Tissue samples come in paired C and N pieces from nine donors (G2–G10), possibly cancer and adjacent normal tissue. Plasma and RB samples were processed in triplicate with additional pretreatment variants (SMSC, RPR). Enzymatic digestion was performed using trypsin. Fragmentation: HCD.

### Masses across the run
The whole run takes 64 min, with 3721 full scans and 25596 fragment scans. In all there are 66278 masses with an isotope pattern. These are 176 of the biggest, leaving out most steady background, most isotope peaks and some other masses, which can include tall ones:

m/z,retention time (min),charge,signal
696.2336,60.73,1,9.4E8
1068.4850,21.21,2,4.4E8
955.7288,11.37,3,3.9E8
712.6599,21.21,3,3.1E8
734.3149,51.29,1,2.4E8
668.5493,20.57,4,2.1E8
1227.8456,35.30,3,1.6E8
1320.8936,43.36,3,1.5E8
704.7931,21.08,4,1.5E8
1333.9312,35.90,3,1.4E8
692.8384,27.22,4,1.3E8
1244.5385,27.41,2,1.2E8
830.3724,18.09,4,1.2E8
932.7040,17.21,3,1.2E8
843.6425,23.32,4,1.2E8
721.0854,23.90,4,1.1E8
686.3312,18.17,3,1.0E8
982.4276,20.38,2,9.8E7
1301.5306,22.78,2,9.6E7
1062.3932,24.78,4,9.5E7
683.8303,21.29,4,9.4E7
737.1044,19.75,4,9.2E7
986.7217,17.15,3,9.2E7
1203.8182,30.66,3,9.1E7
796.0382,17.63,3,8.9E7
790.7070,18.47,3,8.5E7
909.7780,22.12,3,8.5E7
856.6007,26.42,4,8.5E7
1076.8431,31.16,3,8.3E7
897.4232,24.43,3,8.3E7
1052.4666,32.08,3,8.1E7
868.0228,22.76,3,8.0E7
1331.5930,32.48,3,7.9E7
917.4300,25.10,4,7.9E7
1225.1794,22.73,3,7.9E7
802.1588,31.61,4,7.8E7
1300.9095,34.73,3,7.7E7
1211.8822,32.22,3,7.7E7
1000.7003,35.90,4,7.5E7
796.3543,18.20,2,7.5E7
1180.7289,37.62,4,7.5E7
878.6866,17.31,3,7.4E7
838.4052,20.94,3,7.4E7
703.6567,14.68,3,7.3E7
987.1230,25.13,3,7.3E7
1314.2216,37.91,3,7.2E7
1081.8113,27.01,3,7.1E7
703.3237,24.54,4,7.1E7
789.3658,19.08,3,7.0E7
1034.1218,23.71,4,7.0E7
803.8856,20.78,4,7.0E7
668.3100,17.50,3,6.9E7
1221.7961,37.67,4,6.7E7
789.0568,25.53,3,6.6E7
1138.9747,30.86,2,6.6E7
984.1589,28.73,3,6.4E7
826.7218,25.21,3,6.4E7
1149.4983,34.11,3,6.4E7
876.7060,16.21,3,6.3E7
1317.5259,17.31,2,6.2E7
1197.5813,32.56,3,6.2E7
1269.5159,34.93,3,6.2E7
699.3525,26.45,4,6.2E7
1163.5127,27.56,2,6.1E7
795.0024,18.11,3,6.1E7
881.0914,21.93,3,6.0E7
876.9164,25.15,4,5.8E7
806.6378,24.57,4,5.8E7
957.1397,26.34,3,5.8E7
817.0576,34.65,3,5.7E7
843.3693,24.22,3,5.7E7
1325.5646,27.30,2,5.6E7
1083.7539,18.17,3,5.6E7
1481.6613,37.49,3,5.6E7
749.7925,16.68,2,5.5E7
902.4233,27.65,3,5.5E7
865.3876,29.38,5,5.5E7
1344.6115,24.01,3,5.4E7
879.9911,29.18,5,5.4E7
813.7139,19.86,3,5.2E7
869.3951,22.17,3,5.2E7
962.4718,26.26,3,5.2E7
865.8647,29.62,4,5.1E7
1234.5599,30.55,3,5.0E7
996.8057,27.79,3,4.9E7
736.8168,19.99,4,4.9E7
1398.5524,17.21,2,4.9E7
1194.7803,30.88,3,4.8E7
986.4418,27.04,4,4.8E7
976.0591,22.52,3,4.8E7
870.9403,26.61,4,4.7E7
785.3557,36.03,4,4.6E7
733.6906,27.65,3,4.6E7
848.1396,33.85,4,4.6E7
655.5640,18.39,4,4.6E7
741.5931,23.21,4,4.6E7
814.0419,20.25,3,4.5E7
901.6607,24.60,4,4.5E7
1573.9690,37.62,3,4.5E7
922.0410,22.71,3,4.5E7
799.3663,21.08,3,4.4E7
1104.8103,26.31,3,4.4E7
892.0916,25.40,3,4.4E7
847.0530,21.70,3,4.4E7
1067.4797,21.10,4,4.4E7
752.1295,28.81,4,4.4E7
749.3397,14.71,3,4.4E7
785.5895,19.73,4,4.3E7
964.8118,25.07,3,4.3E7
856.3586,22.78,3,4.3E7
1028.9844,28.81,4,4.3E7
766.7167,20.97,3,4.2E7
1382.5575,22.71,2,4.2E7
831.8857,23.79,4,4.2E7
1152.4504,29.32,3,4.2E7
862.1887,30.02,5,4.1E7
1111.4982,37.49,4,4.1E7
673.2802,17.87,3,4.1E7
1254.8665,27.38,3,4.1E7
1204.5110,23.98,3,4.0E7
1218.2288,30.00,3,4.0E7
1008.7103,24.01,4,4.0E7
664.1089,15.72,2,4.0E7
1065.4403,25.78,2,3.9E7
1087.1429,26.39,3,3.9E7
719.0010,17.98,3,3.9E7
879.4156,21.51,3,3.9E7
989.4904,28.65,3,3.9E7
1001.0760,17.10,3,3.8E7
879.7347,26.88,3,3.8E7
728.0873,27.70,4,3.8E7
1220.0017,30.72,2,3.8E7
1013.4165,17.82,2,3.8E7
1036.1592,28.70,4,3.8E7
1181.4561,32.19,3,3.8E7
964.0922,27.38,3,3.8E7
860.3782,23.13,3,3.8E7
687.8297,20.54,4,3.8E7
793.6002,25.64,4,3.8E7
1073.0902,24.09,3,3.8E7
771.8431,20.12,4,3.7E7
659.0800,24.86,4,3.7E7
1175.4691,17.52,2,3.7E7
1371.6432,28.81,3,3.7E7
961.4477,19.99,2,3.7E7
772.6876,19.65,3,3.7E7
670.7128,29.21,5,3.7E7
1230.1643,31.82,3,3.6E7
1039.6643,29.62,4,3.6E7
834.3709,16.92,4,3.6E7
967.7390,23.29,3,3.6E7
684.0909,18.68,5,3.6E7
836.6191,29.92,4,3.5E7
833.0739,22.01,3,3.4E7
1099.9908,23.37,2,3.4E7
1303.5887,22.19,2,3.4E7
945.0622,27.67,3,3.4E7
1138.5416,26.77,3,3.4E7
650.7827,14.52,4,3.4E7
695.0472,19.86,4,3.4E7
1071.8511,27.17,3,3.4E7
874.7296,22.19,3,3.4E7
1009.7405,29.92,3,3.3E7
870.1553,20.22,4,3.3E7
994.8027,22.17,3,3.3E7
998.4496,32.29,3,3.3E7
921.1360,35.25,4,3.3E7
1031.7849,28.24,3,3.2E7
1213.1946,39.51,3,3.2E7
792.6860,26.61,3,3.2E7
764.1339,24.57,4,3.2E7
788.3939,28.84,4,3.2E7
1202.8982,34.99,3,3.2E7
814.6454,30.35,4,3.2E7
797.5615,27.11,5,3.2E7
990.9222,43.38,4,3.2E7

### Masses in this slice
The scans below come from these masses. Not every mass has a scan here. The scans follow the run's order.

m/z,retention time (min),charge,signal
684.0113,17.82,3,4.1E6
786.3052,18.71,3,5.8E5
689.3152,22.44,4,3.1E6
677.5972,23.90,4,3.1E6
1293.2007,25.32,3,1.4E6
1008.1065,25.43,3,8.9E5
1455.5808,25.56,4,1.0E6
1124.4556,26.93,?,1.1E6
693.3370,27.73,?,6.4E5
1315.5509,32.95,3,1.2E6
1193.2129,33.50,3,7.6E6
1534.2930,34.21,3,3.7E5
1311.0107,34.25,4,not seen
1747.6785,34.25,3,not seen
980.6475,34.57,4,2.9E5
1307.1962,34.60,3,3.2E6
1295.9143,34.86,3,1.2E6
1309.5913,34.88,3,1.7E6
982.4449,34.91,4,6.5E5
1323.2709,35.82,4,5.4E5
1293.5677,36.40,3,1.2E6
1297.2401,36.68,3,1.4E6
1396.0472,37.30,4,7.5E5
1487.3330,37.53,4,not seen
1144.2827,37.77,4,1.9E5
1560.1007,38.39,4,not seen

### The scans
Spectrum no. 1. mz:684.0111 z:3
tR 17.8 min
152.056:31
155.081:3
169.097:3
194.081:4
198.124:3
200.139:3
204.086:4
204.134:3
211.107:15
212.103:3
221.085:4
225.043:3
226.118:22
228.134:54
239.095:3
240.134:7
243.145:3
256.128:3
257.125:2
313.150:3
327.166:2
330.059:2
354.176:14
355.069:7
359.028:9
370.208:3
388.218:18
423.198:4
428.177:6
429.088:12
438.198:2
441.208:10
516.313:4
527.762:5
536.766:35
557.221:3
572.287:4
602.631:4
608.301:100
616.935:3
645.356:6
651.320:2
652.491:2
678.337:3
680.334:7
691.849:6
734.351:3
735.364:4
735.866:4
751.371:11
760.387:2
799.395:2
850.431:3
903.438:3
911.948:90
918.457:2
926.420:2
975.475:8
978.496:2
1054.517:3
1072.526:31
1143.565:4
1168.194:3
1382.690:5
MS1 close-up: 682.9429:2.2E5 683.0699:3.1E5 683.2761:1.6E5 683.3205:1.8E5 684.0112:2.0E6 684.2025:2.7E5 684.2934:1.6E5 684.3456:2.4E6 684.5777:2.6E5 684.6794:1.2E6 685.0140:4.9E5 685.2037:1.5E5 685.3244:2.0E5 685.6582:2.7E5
First choice: VQPQQSPAAAPGGTDEKPSGK (confidence 0.99)
Identified fragments:
ion	m/z
y(2)	204.134
y(4)	388.218
y(5)	516.313
y(6)	645.356
y(7)	760.387
y(9)	918.457
y(10)	975.475
y(11)	1072.526
y(11)²⁺	536.766
y(12)	1143.565
y(12)²⁺	572.287
y(15)	1382.690
y(15)²⁺	691.849
y(16)²⁺	735.364
y(17)²⁺	799.395
y(19)²⁺	911.948
y(19)³⁺	608.301
b(2)	228.134
b(10)	978.496
y(4)-H2O	370.208
y(11)-H2O	1054.517
y(11)-H2O²⁺	527.762
y(19)-NH3²⁺	903.438
b(2)-NH3	211.107
a(2)	200.139
parent-NH3³⁺	678.337
internal-PG	155.081
internal-PA	169.097
internal-QP-CO	198.124
internal-PGG	212.103
internal-QP	226.118
internal-PAA	240.134
internal-SPA	256.128
internal-QQ	257.125
internal-QSP	313.150
internal-SPAA	327.166
internal-QPQ	354.176
internal-PGGTD	428.177
internal-PQQS	441.208
internal-PGGTDE	557.221
y(16)²⁺ iso1	735.866

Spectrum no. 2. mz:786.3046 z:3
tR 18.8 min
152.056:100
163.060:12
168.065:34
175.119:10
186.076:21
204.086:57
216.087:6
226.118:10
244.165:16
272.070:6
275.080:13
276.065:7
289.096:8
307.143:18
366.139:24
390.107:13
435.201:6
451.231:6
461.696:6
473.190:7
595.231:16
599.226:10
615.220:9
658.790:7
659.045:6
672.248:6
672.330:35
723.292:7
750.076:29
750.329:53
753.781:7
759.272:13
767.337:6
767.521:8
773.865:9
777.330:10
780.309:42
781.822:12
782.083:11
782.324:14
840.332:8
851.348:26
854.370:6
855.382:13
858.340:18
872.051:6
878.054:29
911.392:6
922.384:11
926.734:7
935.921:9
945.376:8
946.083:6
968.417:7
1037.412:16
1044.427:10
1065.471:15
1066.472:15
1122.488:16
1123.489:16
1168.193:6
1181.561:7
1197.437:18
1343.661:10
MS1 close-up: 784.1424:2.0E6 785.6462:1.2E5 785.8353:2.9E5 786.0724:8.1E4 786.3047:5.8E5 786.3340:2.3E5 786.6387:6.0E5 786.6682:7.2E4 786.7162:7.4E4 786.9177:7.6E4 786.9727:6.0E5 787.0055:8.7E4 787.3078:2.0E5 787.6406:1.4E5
First choice: NC[Carbamidomethyl]DPQGSVSSQC[Carbamidomethyl]DAAGQC[Carbamidomethyl]QC[Carbamidomethyl]K (confidence 0.99)
Identified fragments:
ion	m/z
y(2)	307.143
y(3)	435.201
y(4)	595.231
y(5)	723.292
y(6)	780.309
y(7)	851.348
y(8)	922.384
y(8)²⁺	461.696
y(9)	1037.412
y(10)	1197.437
y(10)²⁺	599.226
b(2)	275.080
b(3)	390.107
b(5)	615.220
b(7)	759.272
b(8)	858.340
b(9)	945.376
b(8)-H2O	840.332

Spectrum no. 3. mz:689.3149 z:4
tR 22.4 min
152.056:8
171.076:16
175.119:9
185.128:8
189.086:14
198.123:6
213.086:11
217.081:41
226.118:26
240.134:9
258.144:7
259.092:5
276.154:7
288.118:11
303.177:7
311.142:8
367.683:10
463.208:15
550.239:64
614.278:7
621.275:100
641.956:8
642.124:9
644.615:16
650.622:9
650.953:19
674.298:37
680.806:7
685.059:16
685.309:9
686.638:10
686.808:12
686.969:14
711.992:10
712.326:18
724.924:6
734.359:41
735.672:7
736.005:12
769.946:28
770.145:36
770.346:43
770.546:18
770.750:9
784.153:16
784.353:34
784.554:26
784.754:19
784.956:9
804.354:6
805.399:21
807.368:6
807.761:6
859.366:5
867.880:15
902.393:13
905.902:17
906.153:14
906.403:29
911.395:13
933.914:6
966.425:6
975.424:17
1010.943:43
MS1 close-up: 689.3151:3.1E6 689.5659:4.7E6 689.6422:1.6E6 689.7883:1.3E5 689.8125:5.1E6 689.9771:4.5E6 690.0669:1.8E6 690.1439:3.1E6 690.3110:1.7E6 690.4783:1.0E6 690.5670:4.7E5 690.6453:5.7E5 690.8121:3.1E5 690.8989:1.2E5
First choice: IGNNGQIHYDHQNDGASQALASC[Carbamidomethyl]QR (confidence 0.90)
Identified fragments:
ion	m/z
y(1)	175.119
y(2)	303.177
y(3)	463.208
y(4)	550.239
y(5)	621.275
y(5)²⁺	311.142
y(6)	734.359
y(6)²⁺	367.683
y(7)	805.399
y(18)³⁺	686.638
b(16)²⁺	867.880
b(17)²⁺	911.395
b(18)²⁺	975.424
b(18)³⁺	650.622
b(19)²⁺	1010.943
b(19)³⁺	674.298
b(20)³⁺	711.992
b(21)³⁺	735.672
b(12)-NH3²⁺	680.806
b(16)-NH3²⁺	859.366
b(17)-H2O²⁺	902.393
b(18)-H2O²⁺	966.425
parent-NH3⁴⁺	685.059
internal-AL	185.128
b(18)³⁺ iso1	650.953
parent-NH3⁴⁺ iso1	685.309
y(18)³⁺ iso1	686.969
b(20)³⁺ iso1	712.326
b(21)³⁺ iso1	736.005

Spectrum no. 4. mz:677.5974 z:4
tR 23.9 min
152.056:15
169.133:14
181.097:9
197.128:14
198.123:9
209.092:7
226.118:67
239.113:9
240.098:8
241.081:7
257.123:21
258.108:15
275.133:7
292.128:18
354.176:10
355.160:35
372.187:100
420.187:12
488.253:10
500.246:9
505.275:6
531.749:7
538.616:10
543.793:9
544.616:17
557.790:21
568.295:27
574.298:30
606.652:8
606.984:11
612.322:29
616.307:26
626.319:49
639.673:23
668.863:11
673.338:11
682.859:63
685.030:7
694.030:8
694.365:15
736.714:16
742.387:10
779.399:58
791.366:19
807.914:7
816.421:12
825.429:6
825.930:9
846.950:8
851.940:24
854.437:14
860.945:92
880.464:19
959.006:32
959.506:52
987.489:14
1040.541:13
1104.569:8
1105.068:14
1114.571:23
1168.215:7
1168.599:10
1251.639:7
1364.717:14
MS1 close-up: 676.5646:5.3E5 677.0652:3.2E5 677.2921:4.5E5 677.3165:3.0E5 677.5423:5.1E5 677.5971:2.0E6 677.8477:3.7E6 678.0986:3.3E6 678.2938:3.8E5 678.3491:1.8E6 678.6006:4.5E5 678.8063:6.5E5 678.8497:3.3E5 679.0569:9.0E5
First choice: RPLEQQQPHHIPTSAPVYQQPQQ (confidence 0.99)
Identified fragments:
ion	m/z
y(2)	275.133
y(3)	372.187
y(4)	500.246
y(6)	791.366
y(8)	987.489
b(7)	880.464
b(9)	1114.571
b(9)²⁺	557.790
b(10)	1251.639
b(10)²⁺	626.319
b(11)	1364.717
b(11)²⁺	682.859
b(14)²⁺	825.429
b(15)²⁺	860.945
b(15)³⁺	574.298
b(16)³⁺	606.652
b(17)²⁺	959.006
b(17)³⁺	639.673
b(18)²⁺	1040.541
b(18)³⁺	694.030
b(19)²⁺	1104.569
b(19)³⁺	736.714
b(20)²⁺	1168.599
b(20)³⁺	779.399
b(22)³⁺	854.437
y(2)-H2O	257.123
y(2)-NH3	258.108
y(3)-H2O	354.176
y(3)-NH3	355.160
b(8)-H2O	959.506
b(14)-H2O²⁺	816.421
b(15)-H2O²⁺	851.940
parent-NH3⁴⁺	673.338
internal-PV-CO	169.133
internal-PV	197.128
internal-QP-CO	198.123
internal-QP	226.118
internal-YQ	292.128
internal-YQQ	420.187
internal-PVYQ	488.253
internal-PVYQQ	616.307
b(16)³⁺ iso1	606.984
b(18)³⁺ iso1	694.365
b(14)²⁺ iso1	825.930
b(19)²⁺ iso1	1105.068

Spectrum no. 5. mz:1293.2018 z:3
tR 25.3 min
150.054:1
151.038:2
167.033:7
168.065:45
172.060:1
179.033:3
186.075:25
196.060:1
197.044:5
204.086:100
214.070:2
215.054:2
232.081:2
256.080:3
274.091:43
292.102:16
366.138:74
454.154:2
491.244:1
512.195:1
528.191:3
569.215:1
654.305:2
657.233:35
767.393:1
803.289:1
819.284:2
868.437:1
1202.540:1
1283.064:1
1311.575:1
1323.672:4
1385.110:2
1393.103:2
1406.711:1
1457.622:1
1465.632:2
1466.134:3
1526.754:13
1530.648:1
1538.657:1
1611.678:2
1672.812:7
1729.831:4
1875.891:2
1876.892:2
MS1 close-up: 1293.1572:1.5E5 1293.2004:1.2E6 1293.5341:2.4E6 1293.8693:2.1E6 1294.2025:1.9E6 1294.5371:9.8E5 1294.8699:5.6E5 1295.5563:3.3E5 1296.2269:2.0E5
First choice: IVN[Glycan:HexNAc5Hex5Fuc1NeuAc2]ETLYENTK (confidence 0.90)
Identified fragments:
ion	m/z
y(4)	491.244
y(5)	654.305
y(6)	767.393
y(7)	868.437
oxonium HexNAc-2H2O	168.065
oxonium HexNAc-H2O	186.075
oxonium HexNAc	204.086
oxonium NeuAc-H2O	274.091
oxonium NeuAc	292.102
oxonium HexHexNAc	366.138
oxonium HexHexNAcFuc	512.195
oxonium Hex2HexNAc	528.191
oxonium HexHexNAcNeuAc	657.233
Y0	1323.672
Y1	1526.754
Y1+Fuc	1672.812
Y2	1729.831
Y2+Fuc	1875.891
Y2+Fuc iso1	1876.892

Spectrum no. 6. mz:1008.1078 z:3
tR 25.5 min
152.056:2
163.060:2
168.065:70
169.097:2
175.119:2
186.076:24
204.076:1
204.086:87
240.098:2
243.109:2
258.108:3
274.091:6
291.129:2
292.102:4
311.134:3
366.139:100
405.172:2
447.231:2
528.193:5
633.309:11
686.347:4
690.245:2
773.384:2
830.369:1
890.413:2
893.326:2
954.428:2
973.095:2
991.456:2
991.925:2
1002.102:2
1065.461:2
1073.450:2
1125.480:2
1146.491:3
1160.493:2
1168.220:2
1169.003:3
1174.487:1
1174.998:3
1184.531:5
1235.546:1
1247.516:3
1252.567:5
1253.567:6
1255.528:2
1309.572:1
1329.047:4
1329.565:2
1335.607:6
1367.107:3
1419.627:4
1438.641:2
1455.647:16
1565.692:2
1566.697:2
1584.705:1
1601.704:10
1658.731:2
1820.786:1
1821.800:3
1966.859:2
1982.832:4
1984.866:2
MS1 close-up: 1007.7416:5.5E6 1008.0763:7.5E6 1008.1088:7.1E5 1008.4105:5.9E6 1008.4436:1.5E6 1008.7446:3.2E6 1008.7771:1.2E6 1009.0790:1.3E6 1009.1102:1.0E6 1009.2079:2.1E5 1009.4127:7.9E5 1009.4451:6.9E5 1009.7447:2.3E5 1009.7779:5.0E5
First choice: EQAEGSEPTSGTEGPEHSVN[Deamidated]GPASPALNQGS (confidence 0.75)
Identified fragments:
ion	m/z
y(3)	291.129
y(4)	405.172
y(7)	686.347
y(8)	773.384
y(16)	1565.692
b(2)	258.108
b(11)	1073.450
b(12)	1174.487
b(23)²⁺	1125.480
b(24)²⁺	1169.003
b(27)²⁺	1309.572
y(15)-NH3	1419.627
y(30)-NH3²⁺	1438.641
b(2)-H2O	240.098
b(3)-H2O	311.134
b(24)-NH3²⁺	1160.493
a(12)	1146.491
parent-H2O³⁺	1002.102
y(16) iso1	1566.697

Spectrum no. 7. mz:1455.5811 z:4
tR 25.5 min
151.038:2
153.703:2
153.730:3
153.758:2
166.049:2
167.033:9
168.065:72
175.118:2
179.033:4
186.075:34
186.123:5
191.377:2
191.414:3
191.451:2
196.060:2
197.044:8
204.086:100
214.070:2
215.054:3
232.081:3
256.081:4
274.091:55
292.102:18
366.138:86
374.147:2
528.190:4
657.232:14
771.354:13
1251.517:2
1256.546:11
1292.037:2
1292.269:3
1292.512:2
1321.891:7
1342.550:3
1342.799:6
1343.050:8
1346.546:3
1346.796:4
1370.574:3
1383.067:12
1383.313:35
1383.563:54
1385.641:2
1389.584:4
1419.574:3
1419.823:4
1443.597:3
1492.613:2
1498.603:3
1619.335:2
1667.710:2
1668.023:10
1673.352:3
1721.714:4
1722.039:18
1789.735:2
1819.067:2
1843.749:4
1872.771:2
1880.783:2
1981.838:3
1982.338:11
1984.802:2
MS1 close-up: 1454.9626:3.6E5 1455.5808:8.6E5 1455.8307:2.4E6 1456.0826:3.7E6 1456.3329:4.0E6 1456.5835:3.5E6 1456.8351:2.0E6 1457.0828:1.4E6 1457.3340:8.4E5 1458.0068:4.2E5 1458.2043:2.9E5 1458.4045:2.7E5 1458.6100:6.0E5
First choice: none found

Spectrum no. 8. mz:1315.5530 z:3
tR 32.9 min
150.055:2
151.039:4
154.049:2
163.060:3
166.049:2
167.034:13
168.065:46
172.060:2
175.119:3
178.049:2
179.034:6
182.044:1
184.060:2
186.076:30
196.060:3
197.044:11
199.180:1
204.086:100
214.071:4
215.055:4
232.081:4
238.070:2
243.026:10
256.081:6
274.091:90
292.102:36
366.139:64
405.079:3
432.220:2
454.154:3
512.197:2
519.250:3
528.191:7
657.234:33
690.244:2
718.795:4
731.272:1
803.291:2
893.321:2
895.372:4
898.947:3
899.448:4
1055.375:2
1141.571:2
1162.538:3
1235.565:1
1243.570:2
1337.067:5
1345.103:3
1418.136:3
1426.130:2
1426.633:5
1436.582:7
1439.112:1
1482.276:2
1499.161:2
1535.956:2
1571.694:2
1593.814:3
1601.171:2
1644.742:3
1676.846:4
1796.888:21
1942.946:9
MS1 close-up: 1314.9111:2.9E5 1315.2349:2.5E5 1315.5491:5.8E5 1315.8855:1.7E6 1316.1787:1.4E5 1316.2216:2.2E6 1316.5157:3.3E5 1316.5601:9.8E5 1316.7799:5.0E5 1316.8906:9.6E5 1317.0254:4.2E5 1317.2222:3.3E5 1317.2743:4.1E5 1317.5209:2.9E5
First choice: LLETVEYN[Glycan:HexNAc4Hex5Fuc1NeuAc2]ISGAER (confidence 0.90)
Identified fragments:
ion	m/z
y(1)	175.119
y(4)	432.220
y(5)	519.250
a(2)	199.180
oxonium HexNAc-2H2O	168.065
oxonium HexNAc-H2O	186.076
oxonium HexNAc	204.086
oxonium NeuAc-H2O	274.091
oxonium NeuAc	292.102
oxonium HexHexNAc	366.139
oxonium HexHexNAcFuc	512.197
oxonium Hex2HexNAc	528.191
oxonium HexHexNAcNeuAc	657.234
Y1²⁺	898.947
Y4²⁺	1162.538
Y5²⁺	1243.570
Y0	1593.814
Y1	1796.888
Y1+Fuc	1942.946
Y1²⁺ iso1	899.448

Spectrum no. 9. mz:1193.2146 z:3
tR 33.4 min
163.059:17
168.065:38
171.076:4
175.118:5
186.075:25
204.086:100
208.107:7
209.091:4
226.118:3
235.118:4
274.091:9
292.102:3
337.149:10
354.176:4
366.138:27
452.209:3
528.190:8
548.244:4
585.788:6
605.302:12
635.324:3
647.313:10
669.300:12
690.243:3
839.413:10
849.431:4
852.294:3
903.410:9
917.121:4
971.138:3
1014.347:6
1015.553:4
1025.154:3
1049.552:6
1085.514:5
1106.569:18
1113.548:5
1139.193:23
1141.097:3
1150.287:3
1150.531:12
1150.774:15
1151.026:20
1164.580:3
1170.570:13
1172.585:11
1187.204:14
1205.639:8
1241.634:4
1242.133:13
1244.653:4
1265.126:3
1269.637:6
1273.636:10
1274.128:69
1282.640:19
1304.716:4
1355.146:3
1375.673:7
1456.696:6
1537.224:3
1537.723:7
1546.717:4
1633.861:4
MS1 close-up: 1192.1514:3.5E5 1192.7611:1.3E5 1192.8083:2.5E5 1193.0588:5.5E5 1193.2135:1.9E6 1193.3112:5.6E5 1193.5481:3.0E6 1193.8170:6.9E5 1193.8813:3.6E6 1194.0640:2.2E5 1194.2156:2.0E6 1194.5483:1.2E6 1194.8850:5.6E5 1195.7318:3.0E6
First choice: none found

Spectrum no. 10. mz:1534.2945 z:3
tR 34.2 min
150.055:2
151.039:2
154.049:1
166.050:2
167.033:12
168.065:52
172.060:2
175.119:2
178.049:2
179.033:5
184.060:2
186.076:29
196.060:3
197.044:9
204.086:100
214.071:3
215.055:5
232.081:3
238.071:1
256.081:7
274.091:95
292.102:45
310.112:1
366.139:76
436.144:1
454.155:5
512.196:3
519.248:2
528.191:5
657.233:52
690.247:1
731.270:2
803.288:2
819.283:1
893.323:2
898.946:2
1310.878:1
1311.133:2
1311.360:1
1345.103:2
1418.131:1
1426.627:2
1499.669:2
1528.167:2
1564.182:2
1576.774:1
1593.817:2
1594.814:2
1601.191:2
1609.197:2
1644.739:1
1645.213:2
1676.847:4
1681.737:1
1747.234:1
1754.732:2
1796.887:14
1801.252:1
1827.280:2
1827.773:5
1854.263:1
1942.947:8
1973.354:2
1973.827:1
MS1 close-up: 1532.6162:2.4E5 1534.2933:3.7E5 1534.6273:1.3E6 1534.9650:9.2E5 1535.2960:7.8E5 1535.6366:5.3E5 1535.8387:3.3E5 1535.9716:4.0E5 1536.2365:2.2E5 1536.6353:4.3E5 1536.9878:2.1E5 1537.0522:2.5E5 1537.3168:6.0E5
First choice: no peptide assigned

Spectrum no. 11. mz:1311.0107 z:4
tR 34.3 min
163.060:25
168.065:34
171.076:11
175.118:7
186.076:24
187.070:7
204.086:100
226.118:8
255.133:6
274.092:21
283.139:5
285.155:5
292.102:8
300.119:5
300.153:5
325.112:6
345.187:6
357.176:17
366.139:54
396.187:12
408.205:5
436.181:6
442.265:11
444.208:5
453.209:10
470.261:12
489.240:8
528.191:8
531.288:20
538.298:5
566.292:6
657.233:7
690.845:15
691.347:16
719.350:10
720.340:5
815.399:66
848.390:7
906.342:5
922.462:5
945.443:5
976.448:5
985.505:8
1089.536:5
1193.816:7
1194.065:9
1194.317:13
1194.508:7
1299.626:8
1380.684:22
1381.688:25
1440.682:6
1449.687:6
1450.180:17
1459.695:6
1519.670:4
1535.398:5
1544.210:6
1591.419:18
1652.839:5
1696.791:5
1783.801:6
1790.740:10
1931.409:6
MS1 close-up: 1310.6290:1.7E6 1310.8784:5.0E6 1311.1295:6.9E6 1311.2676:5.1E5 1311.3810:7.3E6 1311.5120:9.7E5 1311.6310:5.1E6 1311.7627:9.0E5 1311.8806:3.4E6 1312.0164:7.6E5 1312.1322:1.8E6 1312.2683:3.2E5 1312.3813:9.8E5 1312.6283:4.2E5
First choice: no reliable match

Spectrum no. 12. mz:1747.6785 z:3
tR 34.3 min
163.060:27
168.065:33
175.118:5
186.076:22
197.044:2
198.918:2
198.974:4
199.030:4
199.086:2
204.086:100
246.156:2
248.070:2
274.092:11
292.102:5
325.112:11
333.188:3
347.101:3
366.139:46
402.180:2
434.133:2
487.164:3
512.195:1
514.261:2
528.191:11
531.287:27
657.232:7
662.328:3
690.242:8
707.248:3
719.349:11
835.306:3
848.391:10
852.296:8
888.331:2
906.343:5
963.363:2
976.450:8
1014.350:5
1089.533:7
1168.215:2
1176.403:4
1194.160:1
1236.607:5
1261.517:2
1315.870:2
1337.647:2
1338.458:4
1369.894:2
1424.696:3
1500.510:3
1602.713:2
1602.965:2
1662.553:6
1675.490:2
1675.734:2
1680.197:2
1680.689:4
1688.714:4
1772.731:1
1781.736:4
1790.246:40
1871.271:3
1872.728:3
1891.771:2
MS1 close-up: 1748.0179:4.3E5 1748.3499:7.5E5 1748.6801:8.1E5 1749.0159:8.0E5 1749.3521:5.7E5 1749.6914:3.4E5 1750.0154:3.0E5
First choice: SC[Carbamidomethyl]GEC[Carbamidomethyl]IQAGPNC[Carbamidomethyl]GWC[Carbamidomethyl]TNSTFLQEGMPTSAR carrying about 1865 Da of N-glycan of unsettled composition (confidence 0.90)
Identified fragments:
ion	m/z
y(1)	175.118
y(2)	246.156
y(3)	333.188
y(5)	531.287
y(6)	662.328
y(7)	719.349
y(8)	848.391
y(9)	976.450
y(10)	1089.533
y(11)	1236.607
y(12)	1337.647
b(2)	248.070
b(4)	434.133
b(6)	707.248
b(7)	835.306
b(8)	906.343
b(9)	963.363
y(5)-NH3	514.261
b(8)-H2O	888.331
oxonium HexNAc-2H2O	168.065
oxonium HexNAc-H2O	186.076
oxonium HexNAc	204.086
oxonium HexHexNAc	366.139
oxonium Hex2HexNAc	528.191
Y2³⁺	1261.517
Y1²⁺	1790.246
Y2²⁺	1891.771
internal-C[Carbamidomethyl]GE	347.101
internal-C[Carbamidomethyl]IQ	402.180

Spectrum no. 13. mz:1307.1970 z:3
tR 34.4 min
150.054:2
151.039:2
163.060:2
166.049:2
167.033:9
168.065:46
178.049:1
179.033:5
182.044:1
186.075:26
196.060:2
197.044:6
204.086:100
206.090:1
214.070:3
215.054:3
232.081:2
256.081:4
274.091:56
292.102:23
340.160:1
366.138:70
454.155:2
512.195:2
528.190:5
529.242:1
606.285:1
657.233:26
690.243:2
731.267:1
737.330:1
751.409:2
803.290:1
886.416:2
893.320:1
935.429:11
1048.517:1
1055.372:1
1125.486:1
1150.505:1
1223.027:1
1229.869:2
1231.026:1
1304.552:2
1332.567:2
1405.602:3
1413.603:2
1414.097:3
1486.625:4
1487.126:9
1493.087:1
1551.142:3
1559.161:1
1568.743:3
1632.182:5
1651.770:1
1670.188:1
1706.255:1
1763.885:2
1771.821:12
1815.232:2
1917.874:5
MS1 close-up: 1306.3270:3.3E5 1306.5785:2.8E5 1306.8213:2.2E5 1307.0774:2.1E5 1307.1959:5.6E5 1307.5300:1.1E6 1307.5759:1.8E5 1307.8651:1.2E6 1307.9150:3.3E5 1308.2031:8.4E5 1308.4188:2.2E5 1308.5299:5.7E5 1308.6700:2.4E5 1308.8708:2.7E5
First choice: AFN[Glycan:HexNAc4Hex5Fuc1NeuAc2]STLPTMAQMEK (confidence 0.90)
Identified fragments:
ion	m/z
y(5)	606.285
y(6)	737.330
y(8)	935.429
y(9)	1048.517
b(13)-NH3	1405.602
oxonium HexNAc-2H2O	168.065
oxonium HexNAc-H2O	186.075
oxonium HexNAc	204.086
oxonium NeuAc-H2O	274.091
oxonium NeuAc	292.102
oxonium HexHexNAc	366.138
oxonium HexHexNAcFuc	512.195
oxonium Hex2HexNAc	528.190
oxonium HexHexNAcNeuAc	657.233
Y1²⁺	886.416
Y5²⁺	1231.026
Y0	1568.743
Y1	1771.821
Y1+Fuc	1917.874
internal-PTMAQ	529.242

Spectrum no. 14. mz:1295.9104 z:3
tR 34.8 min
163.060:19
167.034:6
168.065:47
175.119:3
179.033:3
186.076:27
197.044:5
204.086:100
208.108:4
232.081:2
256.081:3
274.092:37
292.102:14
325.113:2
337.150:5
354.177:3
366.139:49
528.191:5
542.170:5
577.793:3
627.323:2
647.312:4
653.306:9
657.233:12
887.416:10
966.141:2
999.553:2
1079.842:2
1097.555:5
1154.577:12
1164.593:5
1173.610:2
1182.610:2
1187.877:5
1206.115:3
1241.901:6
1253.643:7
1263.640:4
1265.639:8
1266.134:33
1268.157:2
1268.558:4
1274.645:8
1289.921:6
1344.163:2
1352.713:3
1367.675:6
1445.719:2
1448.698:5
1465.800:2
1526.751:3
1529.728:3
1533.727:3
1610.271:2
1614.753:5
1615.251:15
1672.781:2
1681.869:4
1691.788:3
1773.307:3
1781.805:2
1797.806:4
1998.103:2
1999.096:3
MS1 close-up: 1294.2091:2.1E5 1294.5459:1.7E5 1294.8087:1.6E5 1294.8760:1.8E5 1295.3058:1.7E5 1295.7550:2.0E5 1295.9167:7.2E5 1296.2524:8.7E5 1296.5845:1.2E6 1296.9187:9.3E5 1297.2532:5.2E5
First choice: QPQPNVSELVVGPLPHPSYMR carrying about 1541 Da of N-glycan of unsettled composition (confidence 0.90)
Identified fragments:
ion	m/z
y(1)	175.119
y(5)	653.306
y(7)	887.416
y(9)	1097.555
y(10)	1154.577
y(10)²⁺	577.793
y(11)	1253.643
y(11)²⁺	627.323
y(12)	1352.713
y(13)	1465.800
y(15)	1681.869
b(3)	354.177
b(2)-H2O	208.108
b(3)-NH3	337.150
b(6)-NH3	647.312
oxonium HexNAc-2H2O	168.065
oxonium HexNAc-H2O	186.076
oxonium HexNAc	204.086
oxonium HexHexNAc	366.139
oxonium Hex2HexNAc	528.191
Y5³⁺	1079.842
Y1²⁺	1274.645

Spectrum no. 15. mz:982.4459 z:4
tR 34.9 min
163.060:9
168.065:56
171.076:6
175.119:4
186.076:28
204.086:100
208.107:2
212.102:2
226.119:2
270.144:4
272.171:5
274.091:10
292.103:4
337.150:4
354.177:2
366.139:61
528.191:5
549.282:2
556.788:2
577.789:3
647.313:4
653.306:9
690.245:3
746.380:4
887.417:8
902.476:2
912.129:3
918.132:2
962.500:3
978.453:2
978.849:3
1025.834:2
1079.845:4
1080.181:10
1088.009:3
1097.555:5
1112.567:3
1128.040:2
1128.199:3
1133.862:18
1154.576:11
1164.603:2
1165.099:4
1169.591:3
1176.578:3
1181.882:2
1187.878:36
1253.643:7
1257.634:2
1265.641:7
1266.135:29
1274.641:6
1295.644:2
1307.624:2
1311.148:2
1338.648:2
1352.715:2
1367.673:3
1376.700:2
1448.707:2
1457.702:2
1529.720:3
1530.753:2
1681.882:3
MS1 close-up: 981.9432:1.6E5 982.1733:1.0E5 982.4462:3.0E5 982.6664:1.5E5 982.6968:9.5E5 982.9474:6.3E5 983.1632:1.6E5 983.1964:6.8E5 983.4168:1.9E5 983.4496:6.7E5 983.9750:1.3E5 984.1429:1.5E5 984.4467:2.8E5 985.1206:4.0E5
First choice: QPQPNVSELVVGPLPHPSYMR with an N-glycan of about 1582 Da, composition not settled (confidence 0.90)
Identified fragments:
ion	m/z
y(1)	175.119
y(5)	653.306
y(7)	887.417
y(9)	1097.555
y(9)²⁺	549.282
y(10)	1154.576
y(10)²⁺	577.789
y(11)	1253.643
y(12)	1352.715
y(15)	1681.882
b(2)	226.119
b(3)	354.177
b(2)-H2O	208.107
b(3)-NH3	337.150
b(6)-NH3	647.313
oxonium HexNAc-2H2O	168.065
oxonium HexNAc-H2O	186.076
oxonium HexNAc	204.086
oxonium HexHexNAc	366.139
oxonium Hex2HexNAc	528.191
Y4³⁺	1025.834
Y5³⁺	1079.845
Y1²⁺	1274.641
internal-PN	212.102
Y5³⁺ iso1	1080.181

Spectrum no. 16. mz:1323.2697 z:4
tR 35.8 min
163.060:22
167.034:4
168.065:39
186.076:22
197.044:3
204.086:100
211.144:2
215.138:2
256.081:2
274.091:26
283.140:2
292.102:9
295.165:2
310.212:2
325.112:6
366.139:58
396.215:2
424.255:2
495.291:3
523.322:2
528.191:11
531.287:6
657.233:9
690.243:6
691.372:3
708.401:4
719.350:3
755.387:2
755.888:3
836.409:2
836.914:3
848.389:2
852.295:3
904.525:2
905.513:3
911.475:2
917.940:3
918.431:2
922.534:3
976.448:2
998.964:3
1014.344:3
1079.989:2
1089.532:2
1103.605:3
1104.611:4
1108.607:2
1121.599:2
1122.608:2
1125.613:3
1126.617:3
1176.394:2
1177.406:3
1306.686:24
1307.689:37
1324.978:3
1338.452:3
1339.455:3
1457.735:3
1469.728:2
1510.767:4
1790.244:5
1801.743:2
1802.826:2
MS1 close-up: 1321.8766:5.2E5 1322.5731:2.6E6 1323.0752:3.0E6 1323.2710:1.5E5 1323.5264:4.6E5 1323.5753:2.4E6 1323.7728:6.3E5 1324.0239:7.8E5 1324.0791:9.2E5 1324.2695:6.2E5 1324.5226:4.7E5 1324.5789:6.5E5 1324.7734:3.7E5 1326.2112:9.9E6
First choice: not identified

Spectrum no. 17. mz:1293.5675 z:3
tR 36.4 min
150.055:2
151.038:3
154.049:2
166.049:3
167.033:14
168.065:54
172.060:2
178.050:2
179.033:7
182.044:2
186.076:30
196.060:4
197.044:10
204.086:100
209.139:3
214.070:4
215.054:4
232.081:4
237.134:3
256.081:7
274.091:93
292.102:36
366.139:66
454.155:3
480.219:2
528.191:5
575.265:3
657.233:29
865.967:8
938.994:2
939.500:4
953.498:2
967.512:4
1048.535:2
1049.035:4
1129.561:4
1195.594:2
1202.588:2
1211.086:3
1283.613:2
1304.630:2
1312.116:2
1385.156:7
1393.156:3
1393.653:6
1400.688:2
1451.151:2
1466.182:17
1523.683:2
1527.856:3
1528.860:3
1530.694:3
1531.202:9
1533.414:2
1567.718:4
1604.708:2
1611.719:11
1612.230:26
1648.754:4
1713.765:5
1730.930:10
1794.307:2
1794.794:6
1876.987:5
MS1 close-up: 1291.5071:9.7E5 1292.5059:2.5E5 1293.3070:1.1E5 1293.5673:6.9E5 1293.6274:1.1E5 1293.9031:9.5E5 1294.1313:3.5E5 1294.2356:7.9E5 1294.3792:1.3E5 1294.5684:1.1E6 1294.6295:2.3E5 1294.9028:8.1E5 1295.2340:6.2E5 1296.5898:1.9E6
First choice: no peptide assigned

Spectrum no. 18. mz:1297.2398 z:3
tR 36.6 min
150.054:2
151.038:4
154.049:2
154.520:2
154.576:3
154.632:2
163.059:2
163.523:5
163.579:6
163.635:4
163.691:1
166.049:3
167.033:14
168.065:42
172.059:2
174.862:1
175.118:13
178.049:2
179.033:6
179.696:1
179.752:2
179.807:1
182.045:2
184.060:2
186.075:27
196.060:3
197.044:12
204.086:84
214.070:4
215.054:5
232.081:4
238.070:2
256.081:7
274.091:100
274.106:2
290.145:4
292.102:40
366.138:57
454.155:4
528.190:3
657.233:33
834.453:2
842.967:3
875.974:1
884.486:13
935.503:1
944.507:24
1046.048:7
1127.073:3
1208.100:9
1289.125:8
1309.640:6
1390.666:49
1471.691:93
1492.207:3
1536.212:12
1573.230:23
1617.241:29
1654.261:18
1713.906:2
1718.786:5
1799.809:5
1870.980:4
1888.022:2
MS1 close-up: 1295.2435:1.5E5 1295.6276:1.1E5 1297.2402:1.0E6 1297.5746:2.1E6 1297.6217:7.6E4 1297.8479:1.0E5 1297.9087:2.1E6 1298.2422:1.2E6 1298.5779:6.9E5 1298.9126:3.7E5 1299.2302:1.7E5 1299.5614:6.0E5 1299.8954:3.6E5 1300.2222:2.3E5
First choice: no peptide assigned

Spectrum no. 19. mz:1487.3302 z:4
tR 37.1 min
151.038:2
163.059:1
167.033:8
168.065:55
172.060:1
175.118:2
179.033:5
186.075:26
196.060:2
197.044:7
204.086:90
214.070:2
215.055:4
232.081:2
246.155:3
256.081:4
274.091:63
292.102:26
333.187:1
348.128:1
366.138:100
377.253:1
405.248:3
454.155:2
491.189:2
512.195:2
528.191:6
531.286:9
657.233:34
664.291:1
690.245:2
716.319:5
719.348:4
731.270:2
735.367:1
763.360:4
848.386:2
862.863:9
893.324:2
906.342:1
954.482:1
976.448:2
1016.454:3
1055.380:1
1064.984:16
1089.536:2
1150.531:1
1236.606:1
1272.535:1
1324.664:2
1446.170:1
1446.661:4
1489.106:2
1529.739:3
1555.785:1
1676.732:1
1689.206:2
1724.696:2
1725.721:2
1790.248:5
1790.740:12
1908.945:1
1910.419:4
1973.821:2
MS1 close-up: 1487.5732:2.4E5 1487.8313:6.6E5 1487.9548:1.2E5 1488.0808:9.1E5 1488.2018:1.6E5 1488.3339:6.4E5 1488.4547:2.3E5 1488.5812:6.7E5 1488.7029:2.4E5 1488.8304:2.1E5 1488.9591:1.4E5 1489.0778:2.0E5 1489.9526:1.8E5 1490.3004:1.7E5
First choice: unknown

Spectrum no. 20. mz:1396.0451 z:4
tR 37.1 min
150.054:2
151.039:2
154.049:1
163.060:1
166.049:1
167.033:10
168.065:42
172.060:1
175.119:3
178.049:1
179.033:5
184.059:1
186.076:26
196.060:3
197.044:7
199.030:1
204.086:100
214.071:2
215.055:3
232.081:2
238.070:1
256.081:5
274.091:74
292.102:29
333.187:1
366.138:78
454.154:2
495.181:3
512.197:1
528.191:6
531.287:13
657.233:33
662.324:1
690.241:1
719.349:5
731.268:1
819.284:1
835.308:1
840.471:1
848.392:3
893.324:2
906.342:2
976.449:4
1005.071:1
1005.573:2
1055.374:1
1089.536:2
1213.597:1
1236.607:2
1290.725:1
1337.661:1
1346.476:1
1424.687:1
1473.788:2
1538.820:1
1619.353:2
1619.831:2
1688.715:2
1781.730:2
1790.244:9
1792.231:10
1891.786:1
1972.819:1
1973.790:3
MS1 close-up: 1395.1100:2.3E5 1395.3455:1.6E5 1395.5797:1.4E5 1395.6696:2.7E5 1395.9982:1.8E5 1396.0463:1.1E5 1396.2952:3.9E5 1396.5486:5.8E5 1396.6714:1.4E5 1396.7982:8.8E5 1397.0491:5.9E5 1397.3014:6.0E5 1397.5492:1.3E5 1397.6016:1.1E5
First choice: SC[Carbamidomethyl]GEC[Carbamidomethyl]IQAGPNC[Carbamidomethyl]GWC[Carbamidomethyl]TNSTFLQEGMPTSAR plus an N-glycan near 2205 Da; its composition is open (confidence 0.90)
Identified fragments:
ion	m/z
y(1)	175.119
y(3)	333.187
y(5)	531.287
y(6)	662.324
y(7)	719.349
y(8)	848.392
y(9)	976.449
y(10)	1089.536
y(11)	1236.607
y(13)	1424.687
b(7)	835.308
b(8)	906.342
oxonium HexNAc-2H2O	168.065
oxonium HexNAc-H2O	186.076
oxonium HexNAc	204.086
oxonium NeuAc-H2O	274.091
oxonium NeuAc	292.102
oxonium HexHexNAc	366.138
oxonium Hex2HexNAc	528.191
oxonium HexHexNAcNeuAc	657.233
Y1²⁺	1790.244
Y2²⁺	1891.786

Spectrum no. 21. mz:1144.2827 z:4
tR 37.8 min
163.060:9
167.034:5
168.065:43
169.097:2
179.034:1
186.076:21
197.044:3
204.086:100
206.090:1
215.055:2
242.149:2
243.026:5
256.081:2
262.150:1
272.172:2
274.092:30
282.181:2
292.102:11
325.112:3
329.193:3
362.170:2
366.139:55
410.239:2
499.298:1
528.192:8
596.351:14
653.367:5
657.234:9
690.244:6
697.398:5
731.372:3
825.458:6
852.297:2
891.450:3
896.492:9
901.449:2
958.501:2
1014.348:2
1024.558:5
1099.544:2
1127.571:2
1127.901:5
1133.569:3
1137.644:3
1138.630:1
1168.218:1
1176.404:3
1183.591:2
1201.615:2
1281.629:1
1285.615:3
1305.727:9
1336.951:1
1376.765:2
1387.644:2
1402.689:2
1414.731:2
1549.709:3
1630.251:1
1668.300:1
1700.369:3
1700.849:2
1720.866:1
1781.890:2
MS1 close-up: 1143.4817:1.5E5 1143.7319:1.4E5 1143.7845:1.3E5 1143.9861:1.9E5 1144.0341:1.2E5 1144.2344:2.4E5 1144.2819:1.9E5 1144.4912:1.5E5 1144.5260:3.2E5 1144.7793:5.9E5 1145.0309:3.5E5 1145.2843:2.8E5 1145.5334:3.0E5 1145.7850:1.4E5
First choice: no peptide assigned

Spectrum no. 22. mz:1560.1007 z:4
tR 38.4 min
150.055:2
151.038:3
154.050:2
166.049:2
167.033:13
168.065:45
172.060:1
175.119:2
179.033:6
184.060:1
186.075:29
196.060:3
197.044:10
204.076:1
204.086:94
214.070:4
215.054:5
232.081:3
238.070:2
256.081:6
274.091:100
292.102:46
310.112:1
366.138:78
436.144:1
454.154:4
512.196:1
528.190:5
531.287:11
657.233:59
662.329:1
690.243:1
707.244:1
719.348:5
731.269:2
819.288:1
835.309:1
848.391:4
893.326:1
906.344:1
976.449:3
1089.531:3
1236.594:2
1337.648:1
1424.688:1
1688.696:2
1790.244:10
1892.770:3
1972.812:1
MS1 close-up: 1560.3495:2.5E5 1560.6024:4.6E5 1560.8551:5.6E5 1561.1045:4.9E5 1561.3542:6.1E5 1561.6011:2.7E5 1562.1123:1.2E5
First choice: SC[Carbamidomethyl]GEC[Carbamidomethyl]IQAGPNC[Carbamidomethyl]GWC[Carbamidomethyl]TNSTFLQEGMPTSAR plus an N-glycan near 2861 Da; its composition is open (confidence 0.90)
Identified fragments:
ion	m/z
y(1)	175.119
y(5)	531.287
y(6)	662.329
y(7)	719.348
y(8)	848.391
y(9)	976.449
y(10)	1089.531
y(11)	1236.594
y(12)	1337.648
y(13)	1424.688
b(6)	707.244
b(7)	835.309
b(8)	906.344
oxonium HexNAc-2H2O	168.065
oxonium HexNAc-H2O	186.075
oxonium HexNAc	204.086
oxonium NeuAc-H2O	274.091
oxonium NeuAc	292.102
oxonium HexHexNAc	366.138
oxonium Hex2HexNAc	528.190
oxonium HexHexNAcNeuAc	657.233
Y0²⁺	1688.696
Y1²⁺	1790.244
Y3²⁺	1972.812

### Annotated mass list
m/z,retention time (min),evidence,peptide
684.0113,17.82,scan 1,VQPQQSPAAAPGGTDEKPSGK
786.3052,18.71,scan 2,NC[Carbamidomethyl]DPQGSVSSQC[Carbamidomethyl]DAAGQC[Carbamidomethyl]QC[Carbamidomethyl]K
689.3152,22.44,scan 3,IGNNGQIHYDHQNDGASQALASC[Carbamidomethyl]QR
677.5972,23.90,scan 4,RPLEQQQPHHIPTSAPVYQQPQQ
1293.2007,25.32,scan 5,IVN[Glycan:HexNAc5Hex5Fuc1NeuAc2]ETLYENTK
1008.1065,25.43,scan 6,EQAEGSEPTSGTEGPEHSVN[Deamidated]GPASPALNQGS (uncertain)
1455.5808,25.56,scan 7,not assigned
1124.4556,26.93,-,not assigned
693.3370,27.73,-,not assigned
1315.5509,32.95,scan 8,LLETVEYN[Glycan:HexNAc4Hex5Fuc1NeuAc2]ISGAER
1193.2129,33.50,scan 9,not assigned
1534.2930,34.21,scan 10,not assigned
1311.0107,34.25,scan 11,not assigned
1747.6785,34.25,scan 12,"SC[Carbamidomethyl]GEC[Carbamidomethyl]IQAGPNC[Carbamidomethyl]GWC[Carbamidomethyl]TNSTFLQEGMPTSAR, glycosylated (about 1865 Da of glycan, composition uncertain)"
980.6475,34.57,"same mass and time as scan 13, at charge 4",AFN[Glycan:HexNAc4Hex5Fuc1NeuAc2]STLPTMAQMEK
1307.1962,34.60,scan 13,AFN[Glycan:HexNAc4Hex5Fuc1NeuAc2]STLPTMAQMEK
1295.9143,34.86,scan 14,QPQPNVSELVVGPLPHPSYMR carrying about 1541 Da of N-glycan of unsettled composition
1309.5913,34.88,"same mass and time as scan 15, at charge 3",QPQPNVSELVVGPLPHPSYMR carrying about 1582 Da of N-glycan of unsettled composition
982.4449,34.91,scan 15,"QPQPNVSELVVGPLPHPSYMR with an N-glycan of about 1582 Da, composition not settled"
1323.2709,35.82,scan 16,not assigned
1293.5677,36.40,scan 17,not assigned
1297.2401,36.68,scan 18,not assigned
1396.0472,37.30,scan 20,"SC[Carbamidomethyl]GEC[Carbamidomethyl]IQAGPNC[Carbamidomethyl]GWC[Carbamidomethyl]TNSTFLQEGMPTSAR with an N-glycan of about 2205 Da, composition not settled"
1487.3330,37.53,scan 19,not assigned
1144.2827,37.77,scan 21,not assigned
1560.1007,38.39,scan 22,SC[Carbamidomethyl]GEC[Carbamidomethyl]IQAGPNC[Carbamidomethyl]GWC[Carbamidomethyl]TNSTFLQEGMPTSAR plus an N-glycan near 2861 Da; its composition is open